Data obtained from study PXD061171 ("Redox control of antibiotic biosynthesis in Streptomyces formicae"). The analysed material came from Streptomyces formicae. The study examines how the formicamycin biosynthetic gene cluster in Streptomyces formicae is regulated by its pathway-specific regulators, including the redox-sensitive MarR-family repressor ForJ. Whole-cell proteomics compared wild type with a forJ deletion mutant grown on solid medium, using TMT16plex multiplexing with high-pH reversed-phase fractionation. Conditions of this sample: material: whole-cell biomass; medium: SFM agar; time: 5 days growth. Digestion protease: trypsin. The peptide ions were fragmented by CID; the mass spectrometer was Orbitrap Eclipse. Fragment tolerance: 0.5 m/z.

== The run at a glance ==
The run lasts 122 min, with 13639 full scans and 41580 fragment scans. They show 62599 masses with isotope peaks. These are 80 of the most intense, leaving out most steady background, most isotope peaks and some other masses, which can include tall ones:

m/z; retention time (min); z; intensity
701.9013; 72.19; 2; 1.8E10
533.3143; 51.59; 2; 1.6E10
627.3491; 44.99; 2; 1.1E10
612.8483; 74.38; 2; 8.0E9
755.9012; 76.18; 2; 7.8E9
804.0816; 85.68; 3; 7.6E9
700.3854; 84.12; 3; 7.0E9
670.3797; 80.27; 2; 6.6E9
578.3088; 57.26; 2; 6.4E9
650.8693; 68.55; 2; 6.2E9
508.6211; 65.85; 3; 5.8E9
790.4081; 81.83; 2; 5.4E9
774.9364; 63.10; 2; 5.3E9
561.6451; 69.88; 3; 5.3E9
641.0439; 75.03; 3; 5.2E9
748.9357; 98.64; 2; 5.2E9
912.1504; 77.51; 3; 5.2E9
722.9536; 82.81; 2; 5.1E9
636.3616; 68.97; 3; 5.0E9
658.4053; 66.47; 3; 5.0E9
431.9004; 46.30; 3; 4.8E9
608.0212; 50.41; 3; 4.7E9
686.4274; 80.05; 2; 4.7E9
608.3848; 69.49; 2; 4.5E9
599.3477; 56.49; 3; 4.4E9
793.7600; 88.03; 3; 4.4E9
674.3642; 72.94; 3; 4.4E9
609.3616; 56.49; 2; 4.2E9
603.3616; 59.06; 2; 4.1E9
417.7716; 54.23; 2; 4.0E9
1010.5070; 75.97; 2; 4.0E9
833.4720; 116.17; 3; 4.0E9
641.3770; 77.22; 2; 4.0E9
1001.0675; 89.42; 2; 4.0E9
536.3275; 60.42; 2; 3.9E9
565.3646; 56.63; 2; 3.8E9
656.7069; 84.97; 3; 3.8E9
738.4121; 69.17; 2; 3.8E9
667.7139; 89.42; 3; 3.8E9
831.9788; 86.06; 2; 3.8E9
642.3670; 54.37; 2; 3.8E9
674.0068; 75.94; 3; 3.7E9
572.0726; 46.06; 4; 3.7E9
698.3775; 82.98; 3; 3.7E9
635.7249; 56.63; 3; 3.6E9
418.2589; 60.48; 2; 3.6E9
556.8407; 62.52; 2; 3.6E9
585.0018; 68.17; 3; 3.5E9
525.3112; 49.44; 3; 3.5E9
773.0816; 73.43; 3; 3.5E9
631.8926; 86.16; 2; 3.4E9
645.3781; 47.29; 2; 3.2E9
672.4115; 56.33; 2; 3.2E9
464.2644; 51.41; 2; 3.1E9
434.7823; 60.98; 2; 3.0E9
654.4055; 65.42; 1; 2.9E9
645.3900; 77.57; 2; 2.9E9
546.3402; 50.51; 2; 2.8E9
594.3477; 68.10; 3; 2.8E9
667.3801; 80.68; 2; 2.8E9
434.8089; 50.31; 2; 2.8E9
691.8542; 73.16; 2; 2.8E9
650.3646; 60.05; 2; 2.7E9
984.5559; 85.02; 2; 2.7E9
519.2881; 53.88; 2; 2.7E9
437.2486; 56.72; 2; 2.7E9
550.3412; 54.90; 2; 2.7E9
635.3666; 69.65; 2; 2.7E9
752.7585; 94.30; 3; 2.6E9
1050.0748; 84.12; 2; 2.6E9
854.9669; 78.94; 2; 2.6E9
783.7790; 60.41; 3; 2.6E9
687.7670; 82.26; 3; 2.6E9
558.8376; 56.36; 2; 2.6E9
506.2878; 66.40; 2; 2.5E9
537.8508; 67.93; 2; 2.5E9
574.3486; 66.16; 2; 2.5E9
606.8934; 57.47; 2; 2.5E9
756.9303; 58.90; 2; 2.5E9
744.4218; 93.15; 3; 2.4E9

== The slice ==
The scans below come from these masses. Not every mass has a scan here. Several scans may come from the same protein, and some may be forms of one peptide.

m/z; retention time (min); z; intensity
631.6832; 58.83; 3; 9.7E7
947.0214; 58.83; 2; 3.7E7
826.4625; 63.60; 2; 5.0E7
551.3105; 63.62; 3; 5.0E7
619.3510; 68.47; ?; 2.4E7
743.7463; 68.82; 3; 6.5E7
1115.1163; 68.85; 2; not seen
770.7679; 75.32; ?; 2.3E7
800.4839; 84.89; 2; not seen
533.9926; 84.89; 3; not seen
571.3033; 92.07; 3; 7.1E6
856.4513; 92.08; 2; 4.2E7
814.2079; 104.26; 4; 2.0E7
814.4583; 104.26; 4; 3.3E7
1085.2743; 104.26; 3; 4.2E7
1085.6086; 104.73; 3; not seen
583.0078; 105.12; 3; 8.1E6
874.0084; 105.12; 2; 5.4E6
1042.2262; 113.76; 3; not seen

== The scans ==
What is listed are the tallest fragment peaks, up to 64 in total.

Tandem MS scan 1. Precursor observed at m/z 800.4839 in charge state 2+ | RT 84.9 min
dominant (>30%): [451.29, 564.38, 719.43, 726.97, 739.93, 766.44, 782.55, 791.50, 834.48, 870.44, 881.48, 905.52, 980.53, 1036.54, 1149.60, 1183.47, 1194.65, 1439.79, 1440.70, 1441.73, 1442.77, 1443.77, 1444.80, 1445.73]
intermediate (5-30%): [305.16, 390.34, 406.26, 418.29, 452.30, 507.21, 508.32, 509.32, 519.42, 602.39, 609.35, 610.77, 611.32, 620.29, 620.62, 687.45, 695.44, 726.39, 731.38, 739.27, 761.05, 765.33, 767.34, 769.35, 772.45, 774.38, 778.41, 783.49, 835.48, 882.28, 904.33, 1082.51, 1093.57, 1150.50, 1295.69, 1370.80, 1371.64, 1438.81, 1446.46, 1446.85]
First choice: (tmtpro)-TTIVDAMLK(tmtpro)
Match confidence: almost certain, 99%
Marked peaks: b1+ = 406.26 | y1+ = 451.29 | y1+ M+1 = 452.30 | b2+ = 507.21 | y2+ = 564.38 | b3-H2O+ = 602.39 | b3+ = 620.29 | y3+ = 695.44 | b4+ = 719.43 | y4+ = 766.44 | y4+ M+1 = 767.34 | prec-H2O++ = 791.50 | b5+ = 834.48 | b5+ M+1 = 835.48 | y5+ = 881.48 | b6+ = 905.52 | y6+ = 980.53 | b7+ = 1036.54 | y7+ = 1093.57 | b8+ = 1149.60 | b8+ M+1 = 1150.50 | y8+ = 1194.65

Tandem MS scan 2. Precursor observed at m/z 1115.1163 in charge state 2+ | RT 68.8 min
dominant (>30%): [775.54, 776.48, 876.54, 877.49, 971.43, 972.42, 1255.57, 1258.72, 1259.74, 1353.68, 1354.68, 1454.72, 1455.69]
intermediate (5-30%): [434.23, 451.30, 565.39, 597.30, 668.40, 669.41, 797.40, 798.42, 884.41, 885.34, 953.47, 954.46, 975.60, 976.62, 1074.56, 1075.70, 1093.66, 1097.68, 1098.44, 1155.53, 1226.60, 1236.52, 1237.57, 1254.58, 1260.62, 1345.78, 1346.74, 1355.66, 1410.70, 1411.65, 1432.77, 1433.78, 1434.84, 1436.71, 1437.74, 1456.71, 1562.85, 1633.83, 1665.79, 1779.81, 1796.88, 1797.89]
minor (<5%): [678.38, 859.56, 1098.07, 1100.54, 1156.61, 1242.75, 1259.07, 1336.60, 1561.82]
First choice: (tmtpro)-EYAESSPSVVTPLNK(tmtpro)
Match confidence: almost certain, 99%
Marked peaks: b1+ = 434.23 | y1+ = 451.30 | y2+ = 565.39 | b2+ = 597.30 | b3+ = 668.40 | b3+ M+1 = 669.41 | y3+ = 678.38 | y4+ = 775.54 | y4+ M+1 = 776.48 | b4+ = 797.40 | b4+ M+1 = 798.42 | y5-NH3+ = 859.56 | y5+ = 876.54 | y5+ M+1 = 877.49 | b5+ = 884.41 | b5+ M+1 = 885.34 | b6-H2O+ = 953.47 | b6-H2O+ M+1 = 954.46 | b6+ = 971.43 | y6+ = 975.60 | y7+ = 1074.56 | b8+ = 1155.53 | b8+ M+1 = 1156.61 | a9+ = 1226.60 | b9-H2O+ = 1236.52 | b9+ = 1254.58 | y9+ = 1258.72 | b10-NH3+ = 1336.60 | y10+ = 1345.78 | b10+ = 1353.68 | y11+ = 1432.77 | b11-H2O+ = 1436.71 | b11+ = 1454.72 | y12+ = 1561.82

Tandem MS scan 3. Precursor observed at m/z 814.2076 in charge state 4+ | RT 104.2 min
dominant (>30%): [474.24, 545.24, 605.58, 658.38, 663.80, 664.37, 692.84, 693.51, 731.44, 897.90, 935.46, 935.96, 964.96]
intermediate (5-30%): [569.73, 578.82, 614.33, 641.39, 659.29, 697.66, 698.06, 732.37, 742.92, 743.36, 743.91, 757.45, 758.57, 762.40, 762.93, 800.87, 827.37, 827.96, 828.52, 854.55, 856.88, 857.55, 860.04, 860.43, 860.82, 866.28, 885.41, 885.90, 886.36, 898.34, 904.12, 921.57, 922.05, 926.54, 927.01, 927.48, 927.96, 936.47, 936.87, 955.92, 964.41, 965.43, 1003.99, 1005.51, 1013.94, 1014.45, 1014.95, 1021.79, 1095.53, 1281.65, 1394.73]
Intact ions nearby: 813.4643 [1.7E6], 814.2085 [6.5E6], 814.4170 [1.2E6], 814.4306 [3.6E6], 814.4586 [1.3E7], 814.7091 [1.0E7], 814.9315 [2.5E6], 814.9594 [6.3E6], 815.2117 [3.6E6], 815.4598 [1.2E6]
First choice: (tmtpro)-LAELPLGGTAVGTGINTPPGFSAAVIAEVAR
Match confidence: highly likely, 90%
Marked peaks: y4+ = 474.24 | y5+ = 545.24 | y6-NH3+ = 641.39 | y6+ = 658.38 | y6+ M+1 = 659.29 | y14++ = 692.84 | b4+ = 731.44 | b4+ M+1 = 732.37 | y15++ = 743.36 | y7+ = 757.45 | y7+ M+1 = 758.57 | b15++ = 827.96 | y8+ or b5+ = 828.52 | y17++ = 856.88 | y18++ or b16++ = 885.41 | b17-H2O++ = 926.54 | b17++ = 935.46 | y19++ = 935.96 | y20++ = 964.96 | y21++ = 1013.94

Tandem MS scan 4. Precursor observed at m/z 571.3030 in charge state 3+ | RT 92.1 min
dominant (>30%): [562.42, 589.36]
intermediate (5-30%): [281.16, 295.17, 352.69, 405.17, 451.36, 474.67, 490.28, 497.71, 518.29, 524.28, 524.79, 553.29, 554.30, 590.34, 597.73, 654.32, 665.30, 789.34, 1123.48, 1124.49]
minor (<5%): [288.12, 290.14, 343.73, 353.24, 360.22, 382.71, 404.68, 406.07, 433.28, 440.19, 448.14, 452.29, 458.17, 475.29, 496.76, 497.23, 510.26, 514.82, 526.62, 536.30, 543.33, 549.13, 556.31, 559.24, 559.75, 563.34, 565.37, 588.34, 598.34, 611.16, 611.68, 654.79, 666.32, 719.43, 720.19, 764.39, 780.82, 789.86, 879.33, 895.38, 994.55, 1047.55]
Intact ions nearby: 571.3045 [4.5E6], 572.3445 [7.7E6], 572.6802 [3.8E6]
First choice: (tmtpro)-QGVPFDVFLDDR
Match confidence: almost certain, 99%
Marked peaks: y2+ = 290.14 | y3+ = 405.17 | y3+ M+1 = 406.07 | b1+ = 433.28 | y7++ = 440.19 | b2+ = 490.28 | y4+ = 518.29 | b7++ = 524.28 | y9-H2O++ = 553.29 | y9++ = 562.42 | b3+ = 589.36 | b3+ M+1 = 590.34 | b8++ = 597.73 | b9++ = 654.32 | y5+ = 665.30 | y5+ M+1 = 666.32 | y6+ = 764.39 | y7+ = 879.33 | b7+ = 1047.55 | y9+ = 1123.48 | y9+ M+1 = 1124.49

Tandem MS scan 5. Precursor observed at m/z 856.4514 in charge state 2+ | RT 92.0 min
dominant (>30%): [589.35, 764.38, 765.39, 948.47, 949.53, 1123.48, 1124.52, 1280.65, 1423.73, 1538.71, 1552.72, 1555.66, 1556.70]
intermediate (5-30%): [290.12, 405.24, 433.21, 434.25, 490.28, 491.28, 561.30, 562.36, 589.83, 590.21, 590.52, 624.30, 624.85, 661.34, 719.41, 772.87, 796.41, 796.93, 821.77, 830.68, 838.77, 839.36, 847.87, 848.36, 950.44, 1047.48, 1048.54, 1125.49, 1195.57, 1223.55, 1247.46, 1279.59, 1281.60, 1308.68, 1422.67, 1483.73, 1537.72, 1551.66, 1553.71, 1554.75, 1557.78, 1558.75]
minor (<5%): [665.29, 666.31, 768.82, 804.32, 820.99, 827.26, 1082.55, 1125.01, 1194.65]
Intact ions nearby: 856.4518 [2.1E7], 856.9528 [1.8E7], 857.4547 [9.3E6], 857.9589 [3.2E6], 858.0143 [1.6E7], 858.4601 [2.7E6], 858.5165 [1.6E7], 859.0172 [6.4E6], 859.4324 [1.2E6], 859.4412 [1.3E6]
The same neutral mass as scan 4, at another charge and at about the same time. Shared peaks include scan 4's b1+, b2+, b3+, b7+, y2+, y5+, y6+ and y9+.
First choice: (tmtpro)-QGVPFDVFLDDR
Match confidence: almost certain, 99%
Marked peaks: y2+ = 290.12 | b1+ = 433.21 | b1+ M+1 = 434.25 | b2+ = 490.28 | b2+ M+1 = 491.28 | a3+ = 561.30 | b3+ = 589.35 | y5+ = 665.29 | y6+ = 764.38 | b6+ = 948.47 | b7+ = 1047.48 | y9+ = 1123.48 | b8+ = 1194.65 | y11+ = 1279.59 | b10+ = 1422.67 | b11+ = 1537.72

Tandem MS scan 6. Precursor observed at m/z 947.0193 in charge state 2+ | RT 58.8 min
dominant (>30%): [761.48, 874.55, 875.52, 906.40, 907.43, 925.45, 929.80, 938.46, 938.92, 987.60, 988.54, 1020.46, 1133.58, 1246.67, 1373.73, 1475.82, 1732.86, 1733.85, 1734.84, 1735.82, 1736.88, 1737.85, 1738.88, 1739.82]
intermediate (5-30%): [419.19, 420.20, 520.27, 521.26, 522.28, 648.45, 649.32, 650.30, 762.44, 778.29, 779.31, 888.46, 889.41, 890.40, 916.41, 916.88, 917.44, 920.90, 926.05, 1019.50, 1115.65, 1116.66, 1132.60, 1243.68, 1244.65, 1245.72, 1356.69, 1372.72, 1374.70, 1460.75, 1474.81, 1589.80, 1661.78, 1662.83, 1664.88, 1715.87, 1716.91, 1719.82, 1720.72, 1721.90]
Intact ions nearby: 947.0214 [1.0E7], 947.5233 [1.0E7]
First choice: (tmtpro)-NTQLLIQQESGTTR
Match confidence: almost certain, 99%
Marked peaks: b1+ = 419.19 | b2+ = 520.27 | y5+ = 521.26 | y5+ M+1 = 522.28 | b3+ = 648.45 | b3+ M+1 = 649.32 | y6+ = 650.30 | b4+ = 761.48 | y7+ = 778.29 | b5+ = 874.55 | y8-H2O+ = 888.46 | y8-NH3+ = 889.41 | y8-NH3+ M+1 = 890.40 | y8+ = 906.40 | b6+ = 987.60 | y9+ = 1019.50 | b7+ = 1115.65 | y10+ = 1132.60 | b8+ = 1243.68 | y11+ = 1245.72 | y12-NH3+ = 1356.69 | b9+ = 1372.72 | y12+ = 1373.73 | y12+ M+1 = 1374.70 | y13+ = 1474.81

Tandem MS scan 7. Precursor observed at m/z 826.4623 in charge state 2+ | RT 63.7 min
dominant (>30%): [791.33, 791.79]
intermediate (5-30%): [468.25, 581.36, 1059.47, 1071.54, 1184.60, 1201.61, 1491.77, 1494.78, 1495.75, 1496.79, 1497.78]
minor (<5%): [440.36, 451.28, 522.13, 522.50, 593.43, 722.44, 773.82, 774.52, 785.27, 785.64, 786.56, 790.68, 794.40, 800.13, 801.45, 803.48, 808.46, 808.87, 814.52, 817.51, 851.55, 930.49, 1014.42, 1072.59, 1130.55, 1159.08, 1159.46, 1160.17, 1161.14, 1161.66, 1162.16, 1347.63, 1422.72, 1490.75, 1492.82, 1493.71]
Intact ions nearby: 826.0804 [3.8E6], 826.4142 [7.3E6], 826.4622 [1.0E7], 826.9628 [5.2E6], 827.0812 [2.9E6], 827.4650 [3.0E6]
First choice: (tmtpro)-YIGYEEAAK(tmtpro)
Match confidence: almost certain, 99%
Marked peaks: a1+ = 440.36 | y1+ = 451.28 | b1+ = 468.25 | b2+ = 581.36 | y3+ = 593.43 | y4+ = 722.44 | b4+ = 801.45 | prec-H2O++ = 817.51 | y5+ = 851.55 | b5+ = 930.49 | b6+ = 1059.47 | y7+ = 1071.54 | y7+ M+1 = 1072.59 | b7+ = 1130.55 | y8+ = 1184.60 | b8+ = 1201.61

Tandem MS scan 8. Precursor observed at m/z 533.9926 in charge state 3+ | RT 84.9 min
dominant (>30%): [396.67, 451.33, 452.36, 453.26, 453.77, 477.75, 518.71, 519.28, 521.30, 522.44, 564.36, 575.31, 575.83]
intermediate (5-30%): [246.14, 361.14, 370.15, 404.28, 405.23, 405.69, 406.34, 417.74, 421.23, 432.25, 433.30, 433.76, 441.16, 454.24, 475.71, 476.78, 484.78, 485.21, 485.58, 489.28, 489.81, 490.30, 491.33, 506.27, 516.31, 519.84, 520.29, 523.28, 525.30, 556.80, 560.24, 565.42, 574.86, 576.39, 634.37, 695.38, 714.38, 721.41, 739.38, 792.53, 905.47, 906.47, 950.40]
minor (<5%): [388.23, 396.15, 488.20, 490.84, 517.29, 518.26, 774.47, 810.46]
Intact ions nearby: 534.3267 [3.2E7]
The same neutral mass as scan 1, in a different charge state and at about the same time. Recurring here: that scan's b6+, y1+, y2+ and y3+.
First choice: (tmtpro)-TTIVDAMLK(tmtpro)
Match confidence: highly likely, 90%
Marked peaks: b5++ = 417.74 | y1-H2O+ = 433.30 | y5++ = 441.16 | y1+ = 451.33 | y1+ M+1 = 452.36 | b6++ = 453.26 | b2-H2O+ = 489.28 | b7++ = 519.28 | y2+ = 564.36 | y2+ M+1 = 565.42 | b8++ = 575.31 | y3+ = 695.38 | b6+ = 905.47

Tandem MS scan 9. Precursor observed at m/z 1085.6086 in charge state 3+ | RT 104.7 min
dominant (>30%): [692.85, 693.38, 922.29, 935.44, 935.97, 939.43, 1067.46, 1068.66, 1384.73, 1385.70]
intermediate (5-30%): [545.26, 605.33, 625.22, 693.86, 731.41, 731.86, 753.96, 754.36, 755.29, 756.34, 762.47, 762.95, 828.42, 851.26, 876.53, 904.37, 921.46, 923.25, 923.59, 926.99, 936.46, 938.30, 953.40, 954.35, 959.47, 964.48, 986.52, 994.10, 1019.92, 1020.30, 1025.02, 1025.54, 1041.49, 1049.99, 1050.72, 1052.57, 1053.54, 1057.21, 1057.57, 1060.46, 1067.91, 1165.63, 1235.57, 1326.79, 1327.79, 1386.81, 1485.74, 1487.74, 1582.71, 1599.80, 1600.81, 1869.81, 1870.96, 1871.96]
First choice: (tmtpro)-LAELPLGGTAVGTGINTPPGFSAAVIAEVAR picked at isotope +1
Match confidence: highly likely, 90%
Marked peaks: y5+ = 545.26 | y14++ = 692.85 | b4+ = 731.41 | b6-H2O+ = 923.59 | b17++ = 935.44 | y20++ = 964.48 | y10+ = 986.52 | y22++ = 1049.99 | b11+ = 1326.79 | b11+ M+1 = 1327.79 | y14+ = 1384.73 | y14+ M+1 = 1385.70 | y15+ = 1485.74 | y16+ = 1599.80 | y19+ = 1870.96 | y19+ M+1 = 1871.96

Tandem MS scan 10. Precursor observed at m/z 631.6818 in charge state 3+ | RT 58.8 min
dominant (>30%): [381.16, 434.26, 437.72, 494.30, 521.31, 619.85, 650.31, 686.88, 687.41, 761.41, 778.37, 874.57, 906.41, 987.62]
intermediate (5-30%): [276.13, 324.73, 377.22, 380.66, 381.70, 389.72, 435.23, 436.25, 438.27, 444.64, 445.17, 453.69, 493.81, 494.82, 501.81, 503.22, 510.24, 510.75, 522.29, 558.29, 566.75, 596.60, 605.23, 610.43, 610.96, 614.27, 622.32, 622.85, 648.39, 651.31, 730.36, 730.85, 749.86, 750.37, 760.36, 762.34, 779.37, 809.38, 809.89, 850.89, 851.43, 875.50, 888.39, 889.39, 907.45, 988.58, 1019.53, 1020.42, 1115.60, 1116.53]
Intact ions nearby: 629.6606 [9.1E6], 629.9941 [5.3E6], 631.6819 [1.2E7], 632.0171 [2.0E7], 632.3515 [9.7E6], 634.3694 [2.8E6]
Same neutral mass as scan 6, at another charge and at about the same time. Recurring here: scan 6's b4+, b5+, b6+, y5+, y6+, y7+, y8+ and y9+.
First choice: (tmtpro)-NTQLLIQQESGTTR
Match confidence: almost certain, 99%
Marked peaks: y2+ = 276.13 | b3++ = 324.73 | y3+ = 377.22 | y7-H2O++ = 380.66 | y7++ = 389.72 | y4+ = 434.26 | y4+ M+1 = 435.23 | y8++ = 453.69 | b6++ = 494.30 | y5-H2O+ or b2-NH3+ = 503.22 | y9++ = 510.24 | y5+ = 521.31 | y5+ M+1 = 522.29 | y10++ = 566.75 | b8++ = 622.32 | b3+ = 648.39 | y6+ = 650.31 | y6+ M+1 = 651.31 | b9++ = 686.88 | b10++ = 730.36 | y7-H2O+ = 760.36 | b4+ = 761.41 | b4+ M+1 = 762.34 | y7+ = 778.37 | y7+ M+1 = 779.37 | b12++ = 809.38 | b5+ = 874.57 | b5+ M+1 = 875.50 | y8-H2O+ = 888.39 | y8-NH3+ = 889.39 | y8+ = 906.41 | y8+ M+1 = 907.45 | b6+ = 987.62 | b6+ M+1 = 988.58 | y9+ = 1019.53 | y9+ M+1 = 1020.42 | b7+ or y10-NH3+ = 1115.60

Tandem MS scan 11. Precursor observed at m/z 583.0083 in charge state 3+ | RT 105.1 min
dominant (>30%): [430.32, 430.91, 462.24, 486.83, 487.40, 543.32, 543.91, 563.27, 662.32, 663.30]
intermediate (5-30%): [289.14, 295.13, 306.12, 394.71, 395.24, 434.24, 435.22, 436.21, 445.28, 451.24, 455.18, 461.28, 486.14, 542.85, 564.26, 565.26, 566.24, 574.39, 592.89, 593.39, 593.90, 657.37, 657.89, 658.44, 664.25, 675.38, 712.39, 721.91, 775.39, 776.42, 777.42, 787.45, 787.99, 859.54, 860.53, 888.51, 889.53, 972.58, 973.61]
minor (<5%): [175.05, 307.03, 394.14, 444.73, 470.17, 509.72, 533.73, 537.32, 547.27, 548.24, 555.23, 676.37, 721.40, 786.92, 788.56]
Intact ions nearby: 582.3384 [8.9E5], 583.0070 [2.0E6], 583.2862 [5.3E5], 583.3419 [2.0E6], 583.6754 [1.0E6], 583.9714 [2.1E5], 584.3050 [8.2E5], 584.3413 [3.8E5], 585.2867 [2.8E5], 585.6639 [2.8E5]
First choice: (tmtpro)-GELALAILVEQMR
Match confidence: almost certain, 99%
Marked peaks: y1+ = 175.05 | y2-NH3+ = 289.14 | y2+ = 306.12 | b5++ = 394.71 | b6++ = 430.32 | y3+ = 434.24 | y7-NH3++ or y7-H2O++ = 436.21 | y7++ = 444.73 | b7++ = 486.83 | b8++ = 543.32 | y4+ = 563.27 | y4+ M+1 = 564.26 | b9++ = 592.89 | b10++ = 657.89 | y5+ = 662.32 | y5+ M+1 = 663.30 | b4+ = 675.38 | b4+ M+1 = 676.37 | b11-H2O++ = 712.39 | b11++ = 721.40 | y6+ = 775.39 | b12++ = 787.45 | b6+ = 859.54 | y7+ = 888.51 | b7+ = 972.58

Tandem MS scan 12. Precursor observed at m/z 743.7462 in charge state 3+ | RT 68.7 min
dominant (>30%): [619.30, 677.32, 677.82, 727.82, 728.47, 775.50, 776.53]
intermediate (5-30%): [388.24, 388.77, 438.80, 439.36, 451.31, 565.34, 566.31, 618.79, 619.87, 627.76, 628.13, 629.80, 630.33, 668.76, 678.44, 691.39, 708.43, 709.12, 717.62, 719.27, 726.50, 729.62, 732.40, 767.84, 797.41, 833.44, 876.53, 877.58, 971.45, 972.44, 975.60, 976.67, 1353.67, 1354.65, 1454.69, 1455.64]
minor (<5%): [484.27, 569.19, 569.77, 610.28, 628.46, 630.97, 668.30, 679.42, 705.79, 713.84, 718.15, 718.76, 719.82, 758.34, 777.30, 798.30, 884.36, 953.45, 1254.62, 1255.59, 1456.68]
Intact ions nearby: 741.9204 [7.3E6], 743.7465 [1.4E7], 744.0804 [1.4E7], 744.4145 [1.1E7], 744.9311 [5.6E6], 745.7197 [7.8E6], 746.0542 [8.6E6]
The same neutral mass as scan 2, at another charge and at about the same time. Recurring here: that scan's b10+, b11+, y1+, y2+, y3+, y4+, y5+ and y6+.
First choice: (tmtpro)-EYAESSPSVVTPLNK(tmtpro)
Match confidence: almost certain, 99%
Marked peaks: y4++ = 388.24 | y5++ = 438.80 | y1+ = 451.31 | y2+ = 565.34 | y2+ M+1 = 566.31 | b9-H2O++ = 619.30 | b9++ = 627.76 | y9++ = 630.33 | b3+ = 668.30 | b10++ = 677.82 | y3+ = 678.44 | y3+ M+1 = 679.42 | b11++ = 727.82 | y4+ = 775.50 | b4+ = 797.41 | b4+ M+1 = 798.30 | y5+ = 876.53 | y5+ M+1 = 877.58 | b5+ = 884.36 | b6-H2O+ = 953.45 | b6+ = 971.45 | b6+ M+1 = 972.44 | y6+ = 975.60 | b9+ = 1254.62 | b10+ = 1353.67 | b11+ = 1454.69

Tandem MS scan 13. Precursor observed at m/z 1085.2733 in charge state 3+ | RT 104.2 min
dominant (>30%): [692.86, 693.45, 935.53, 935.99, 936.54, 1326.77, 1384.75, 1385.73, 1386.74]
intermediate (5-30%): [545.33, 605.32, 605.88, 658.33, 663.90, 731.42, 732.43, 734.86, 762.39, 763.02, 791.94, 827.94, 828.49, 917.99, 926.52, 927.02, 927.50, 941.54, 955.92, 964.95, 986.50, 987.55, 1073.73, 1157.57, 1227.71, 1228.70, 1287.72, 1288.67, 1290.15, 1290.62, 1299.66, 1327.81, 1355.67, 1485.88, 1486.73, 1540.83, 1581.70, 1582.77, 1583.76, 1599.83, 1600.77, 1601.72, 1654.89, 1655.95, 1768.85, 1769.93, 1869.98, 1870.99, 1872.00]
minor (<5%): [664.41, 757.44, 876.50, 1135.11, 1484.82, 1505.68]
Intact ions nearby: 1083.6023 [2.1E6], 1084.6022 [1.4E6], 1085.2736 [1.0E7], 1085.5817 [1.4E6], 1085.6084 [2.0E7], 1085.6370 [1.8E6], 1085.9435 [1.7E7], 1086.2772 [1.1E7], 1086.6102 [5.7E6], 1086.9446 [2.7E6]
The same neutral mass as scan 3, at another charge and at about the same time. Shared peaks include scan 3's b4+, b15++, b17++, y5+, y6+, y7+, y14++ and y20++.
First choice: (tmtpro)-LAELPLGGTAVGTGINTPPGFSAAVIAEVAR
Match confidence: almost certain, 99%
Marked peaks: y5+ = 545.33 | y6+ = 658.33 | b11++ = 663.90 | y14++ = 692.86 | b4+ = 731.42 | b4+ M+1 = 732.43 | y7+ = 757.44 | b15++ = 827.94 | y8+ or b5+ = 828.49 | b17-H2O++ = 926.52 | b17++ = 935.53 | b6+ = 941.54 | y20++ = 964.95 | y10+ = 986.50 | b21++ = 1135.11 | y25++ = 1157.57 | b10+ = 1227.71 | b10+ M+1 = 1228.70 | y13+ = 1287.72 | b11+ = 1326.77 | b11+ M+1 = 1327.81 | y14+ = 1384.75 | y14+ M+1 = 1385.73 | b13+ = 1484.82 | y15+ = 1485.88 | y15+ M+1 = 1486.73 | b30++ = 1540.83 | y16-NH3+ = 1582.77 | y16-NH3+ M+1 = 1583.76 | y16+ = 1599.83 | b15+ = 1654.89 | b15+ M+1 = 1655.95 | b16+ = 1768.85 | y18+ = 1769.93 | b17+ = 1869.98 | y19+ = 1870.99 | y19+ M+1 = 1872.00

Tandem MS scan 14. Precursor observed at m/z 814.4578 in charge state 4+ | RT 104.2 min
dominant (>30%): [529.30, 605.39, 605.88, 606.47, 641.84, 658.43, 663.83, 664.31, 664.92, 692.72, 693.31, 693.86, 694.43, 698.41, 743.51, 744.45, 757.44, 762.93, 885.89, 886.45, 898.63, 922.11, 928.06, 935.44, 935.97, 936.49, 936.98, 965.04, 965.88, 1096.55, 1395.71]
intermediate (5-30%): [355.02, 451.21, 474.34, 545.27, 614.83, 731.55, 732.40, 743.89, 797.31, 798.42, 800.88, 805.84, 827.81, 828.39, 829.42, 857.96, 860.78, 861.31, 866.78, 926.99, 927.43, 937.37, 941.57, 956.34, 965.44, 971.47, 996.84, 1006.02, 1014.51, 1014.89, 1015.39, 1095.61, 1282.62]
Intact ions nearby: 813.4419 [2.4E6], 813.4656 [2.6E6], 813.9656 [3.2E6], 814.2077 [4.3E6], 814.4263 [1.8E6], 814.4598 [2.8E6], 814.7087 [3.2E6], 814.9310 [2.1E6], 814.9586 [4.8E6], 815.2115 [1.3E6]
First choice: (tmtpro)-LAELPLGGTAVGTGINTPPGFSAAVIAEVAR picked at isotope +1
Match confidence: more likely than not, 65%
Alternative assignments: (tmtpro)-LAELPLGGTAVGTGIN(deam)TPPGFSAAVIAEVAR, less likely, 20%
Deamidation and a 13C precursor both add about 1 Da.
Marked peaks, assuming the first: y4+ = 474.34 | y5+ = 545.27 | y6+ = 658.43 | b4+ = 731.55 | y15++ = 743.51 | y7+ = 757.44 | y16++ = 800.88 | y18++ = 885.89 | b17++ = 935.44 | y19++ = 936.49 | b6+ = 941.57 | y21++ = 1014.51

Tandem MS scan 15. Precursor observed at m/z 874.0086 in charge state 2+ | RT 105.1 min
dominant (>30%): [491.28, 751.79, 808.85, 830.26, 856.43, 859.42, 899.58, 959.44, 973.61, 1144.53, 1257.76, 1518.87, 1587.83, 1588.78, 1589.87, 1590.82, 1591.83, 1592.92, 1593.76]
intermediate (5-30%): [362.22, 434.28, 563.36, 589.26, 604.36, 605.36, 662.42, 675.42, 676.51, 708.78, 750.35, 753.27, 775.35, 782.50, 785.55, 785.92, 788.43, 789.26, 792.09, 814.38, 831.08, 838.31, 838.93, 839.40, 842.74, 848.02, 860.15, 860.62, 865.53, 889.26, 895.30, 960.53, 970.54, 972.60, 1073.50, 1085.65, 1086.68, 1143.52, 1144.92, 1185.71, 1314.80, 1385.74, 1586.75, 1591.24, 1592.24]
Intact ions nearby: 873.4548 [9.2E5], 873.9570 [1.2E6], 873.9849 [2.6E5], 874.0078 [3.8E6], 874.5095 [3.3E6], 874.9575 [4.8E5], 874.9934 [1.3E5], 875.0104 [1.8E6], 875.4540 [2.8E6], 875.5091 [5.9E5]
The same neutral mass as scan 11, in a different charge state and at about the same time. Recurring here: that scan's b4+, b6+, b7+, y3+, y4+, y5+ and y6+.
First choice: (tmtpro)-GELALAILVEQMR
Match confidence: highly likely, 90%
Marked peaks: b1+ = 362.22 | y3+ = 434.28 | b2+ = 491.28 | y4+ = 563.36 | b3+ = 604.36 | y5+ = 662.42 | b4+ = 675.42 | y6+ = 775.35 | b5+ = 788.43 | b6+ = 859.42 | y8+ = 959.44 | y8+ M+1 = 960.53 | b7+ = 972.60 | b8+ = 1085.65 | y10+ = 1143.52 | y12+ = 1385.74

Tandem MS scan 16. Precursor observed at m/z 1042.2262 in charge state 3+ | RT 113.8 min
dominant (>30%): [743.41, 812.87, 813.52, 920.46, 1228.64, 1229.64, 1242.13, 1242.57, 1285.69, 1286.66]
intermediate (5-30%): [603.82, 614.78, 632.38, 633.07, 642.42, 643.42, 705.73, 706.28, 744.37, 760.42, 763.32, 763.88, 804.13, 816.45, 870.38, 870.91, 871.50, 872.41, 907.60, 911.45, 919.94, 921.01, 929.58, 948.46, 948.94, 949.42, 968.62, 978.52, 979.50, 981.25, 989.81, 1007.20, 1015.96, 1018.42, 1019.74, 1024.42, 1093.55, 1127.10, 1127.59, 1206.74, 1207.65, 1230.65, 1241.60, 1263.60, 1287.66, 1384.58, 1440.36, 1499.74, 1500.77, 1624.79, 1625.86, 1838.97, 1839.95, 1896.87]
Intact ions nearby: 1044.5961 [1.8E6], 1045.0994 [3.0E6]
First choice: (tmtpro)-VIATAFADLGFDVDVGPLFQTPAEVAR picked at isotope +1
Match confidence: almost certain, 99%
Marked peaks: y6+ = 642.42 | y7+ = 743.41 | y7+ M+1 = 744.37 | b5+ = 760.42 | b12++ = 763.32 | b13-H2O++ = 804.13 | b13++ = 812.87 | b14++ = 870.38 | y8+ = 871.50 | y8+ M+1 = 872.41 | b6+ = 907.60 | b15++ = 920.46 | b16++ = 948.46 | b7+ = 978.52 | b7+ M+1 = 979.50 | y19-H2O++ = 1007.20 | y19++ = 1015.96 | y9+ = 1018.42 | b8+ = 1093.55 | b19++ = 1127.59 | b9+ = 1206.74 | b9+ M+1 = 1207.65 | y11+ = 1228.64 | y11+ M+1 = 1229.64 | b21++ = 1242.13 | b10+ = 1263.60 | y12+ = 1285.69 | y14+ = 1499.74 | y14+ M+1 = 1500.77 | b13+ = 1624.79 | b15+ = 1838.97

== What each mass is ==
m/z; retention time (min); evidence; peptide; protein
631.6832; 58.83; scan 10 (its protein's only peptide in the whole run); (tmtpro)-NTQLLIQQESGTTR; methylmalonyl-CoA mutase (A0A291Q1Q7) (rests on one peptide)
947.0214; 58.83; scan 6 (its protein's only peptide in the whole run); (tmtpro)-NTQLLIQQESGTTR; methylmalonyl-CoA mutase (A0A291Q1Q7) (rests on one peptide)
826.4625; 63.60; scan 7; (tmtpro)-YIGYEEAAK(tmtpro); fumC
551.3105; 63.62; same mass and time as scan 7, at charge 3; (tmtpro)-YIGYEEAAK(tmtpro); fumC
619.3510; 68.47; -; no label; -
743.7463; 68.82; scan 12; (tmtpro)-EYAESSPSVVTPLNK(tmtpro); fumC
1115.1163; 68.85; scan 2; (tmtpro)-EYAESSPSVVTPLNK(tmtpro); fumC
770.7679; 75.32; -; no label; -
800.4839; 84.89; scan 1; (tmtpro)-TTIVDAMLK(tmtpro); typA
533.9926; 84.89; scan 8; (tmtpro)-TTIVDAMLK(tmtpro); typA
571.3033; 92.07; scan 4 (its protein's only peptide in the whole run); (tmtpro)-QGVPFDVFLDDR; Putative lipoprotein (A0A291QBK1) (rests on one peptide)
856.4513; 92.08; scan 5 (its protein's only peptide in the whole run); (tmtpro)-QGVPFDVFLDDR; Putative lipoprotein (A0A291QBK1) (rests on one peptide)
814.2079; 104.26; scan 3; (tmtpro)-LAELPLGGTAVGTGINTPPGFSAAVIAEVAR; fumC
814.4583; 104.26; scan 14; (tmtpro)-LAELPLGGTAVGTGINTPPGFSAAVIAEVAR picked at isotope +1 (uncertain); fumC
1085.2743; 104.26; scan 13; (tmtpro)-LAELPLGGTAVGTGINTPPGFSAAVIAEVAR; fumC
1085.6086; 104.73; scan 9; (tmtpro)-LAELPLGGTAVGTGINTPPGFSAAVIAEVAR picked at isotope +1; fumC
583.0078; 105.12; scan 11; (tmtpro)-GELALAILVEQMR; typA
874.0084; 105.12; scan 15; (tmtpro)-GELALAILVEQMR; typA
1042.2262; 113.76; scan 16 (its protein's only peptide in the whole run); (tmtpro)-VIATAFADLGFDVDVGPLFQTPAEVAR picked at isotope +1; methylmalonyl-CoA mutase (A0A291Q1Q7) (rests on one peptide)

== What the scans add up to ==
- Scans 1, 8, 11 and 15: 2 peptides of Large ribosomal subunit assembly factor BipA (typA, A0ABY3WEW3). These scans cover residues 21-29 and 391-403 of its 635 residues.
- Scans 2, 3, 7, 9, 12, 13 and 14: 3 peptides of Fumarate hydratase class II (fumC, A0A291QF94). These scans cover residues 225-255 and 403-426 of its 470 residues.
- Scans 6, 10 and 16: 2 peptides of methylmalonyl-CoA mutase (KY5_0406, A0A291Q1Q7). These scans cover residues 388-401 and 619-645 of its 733 residues.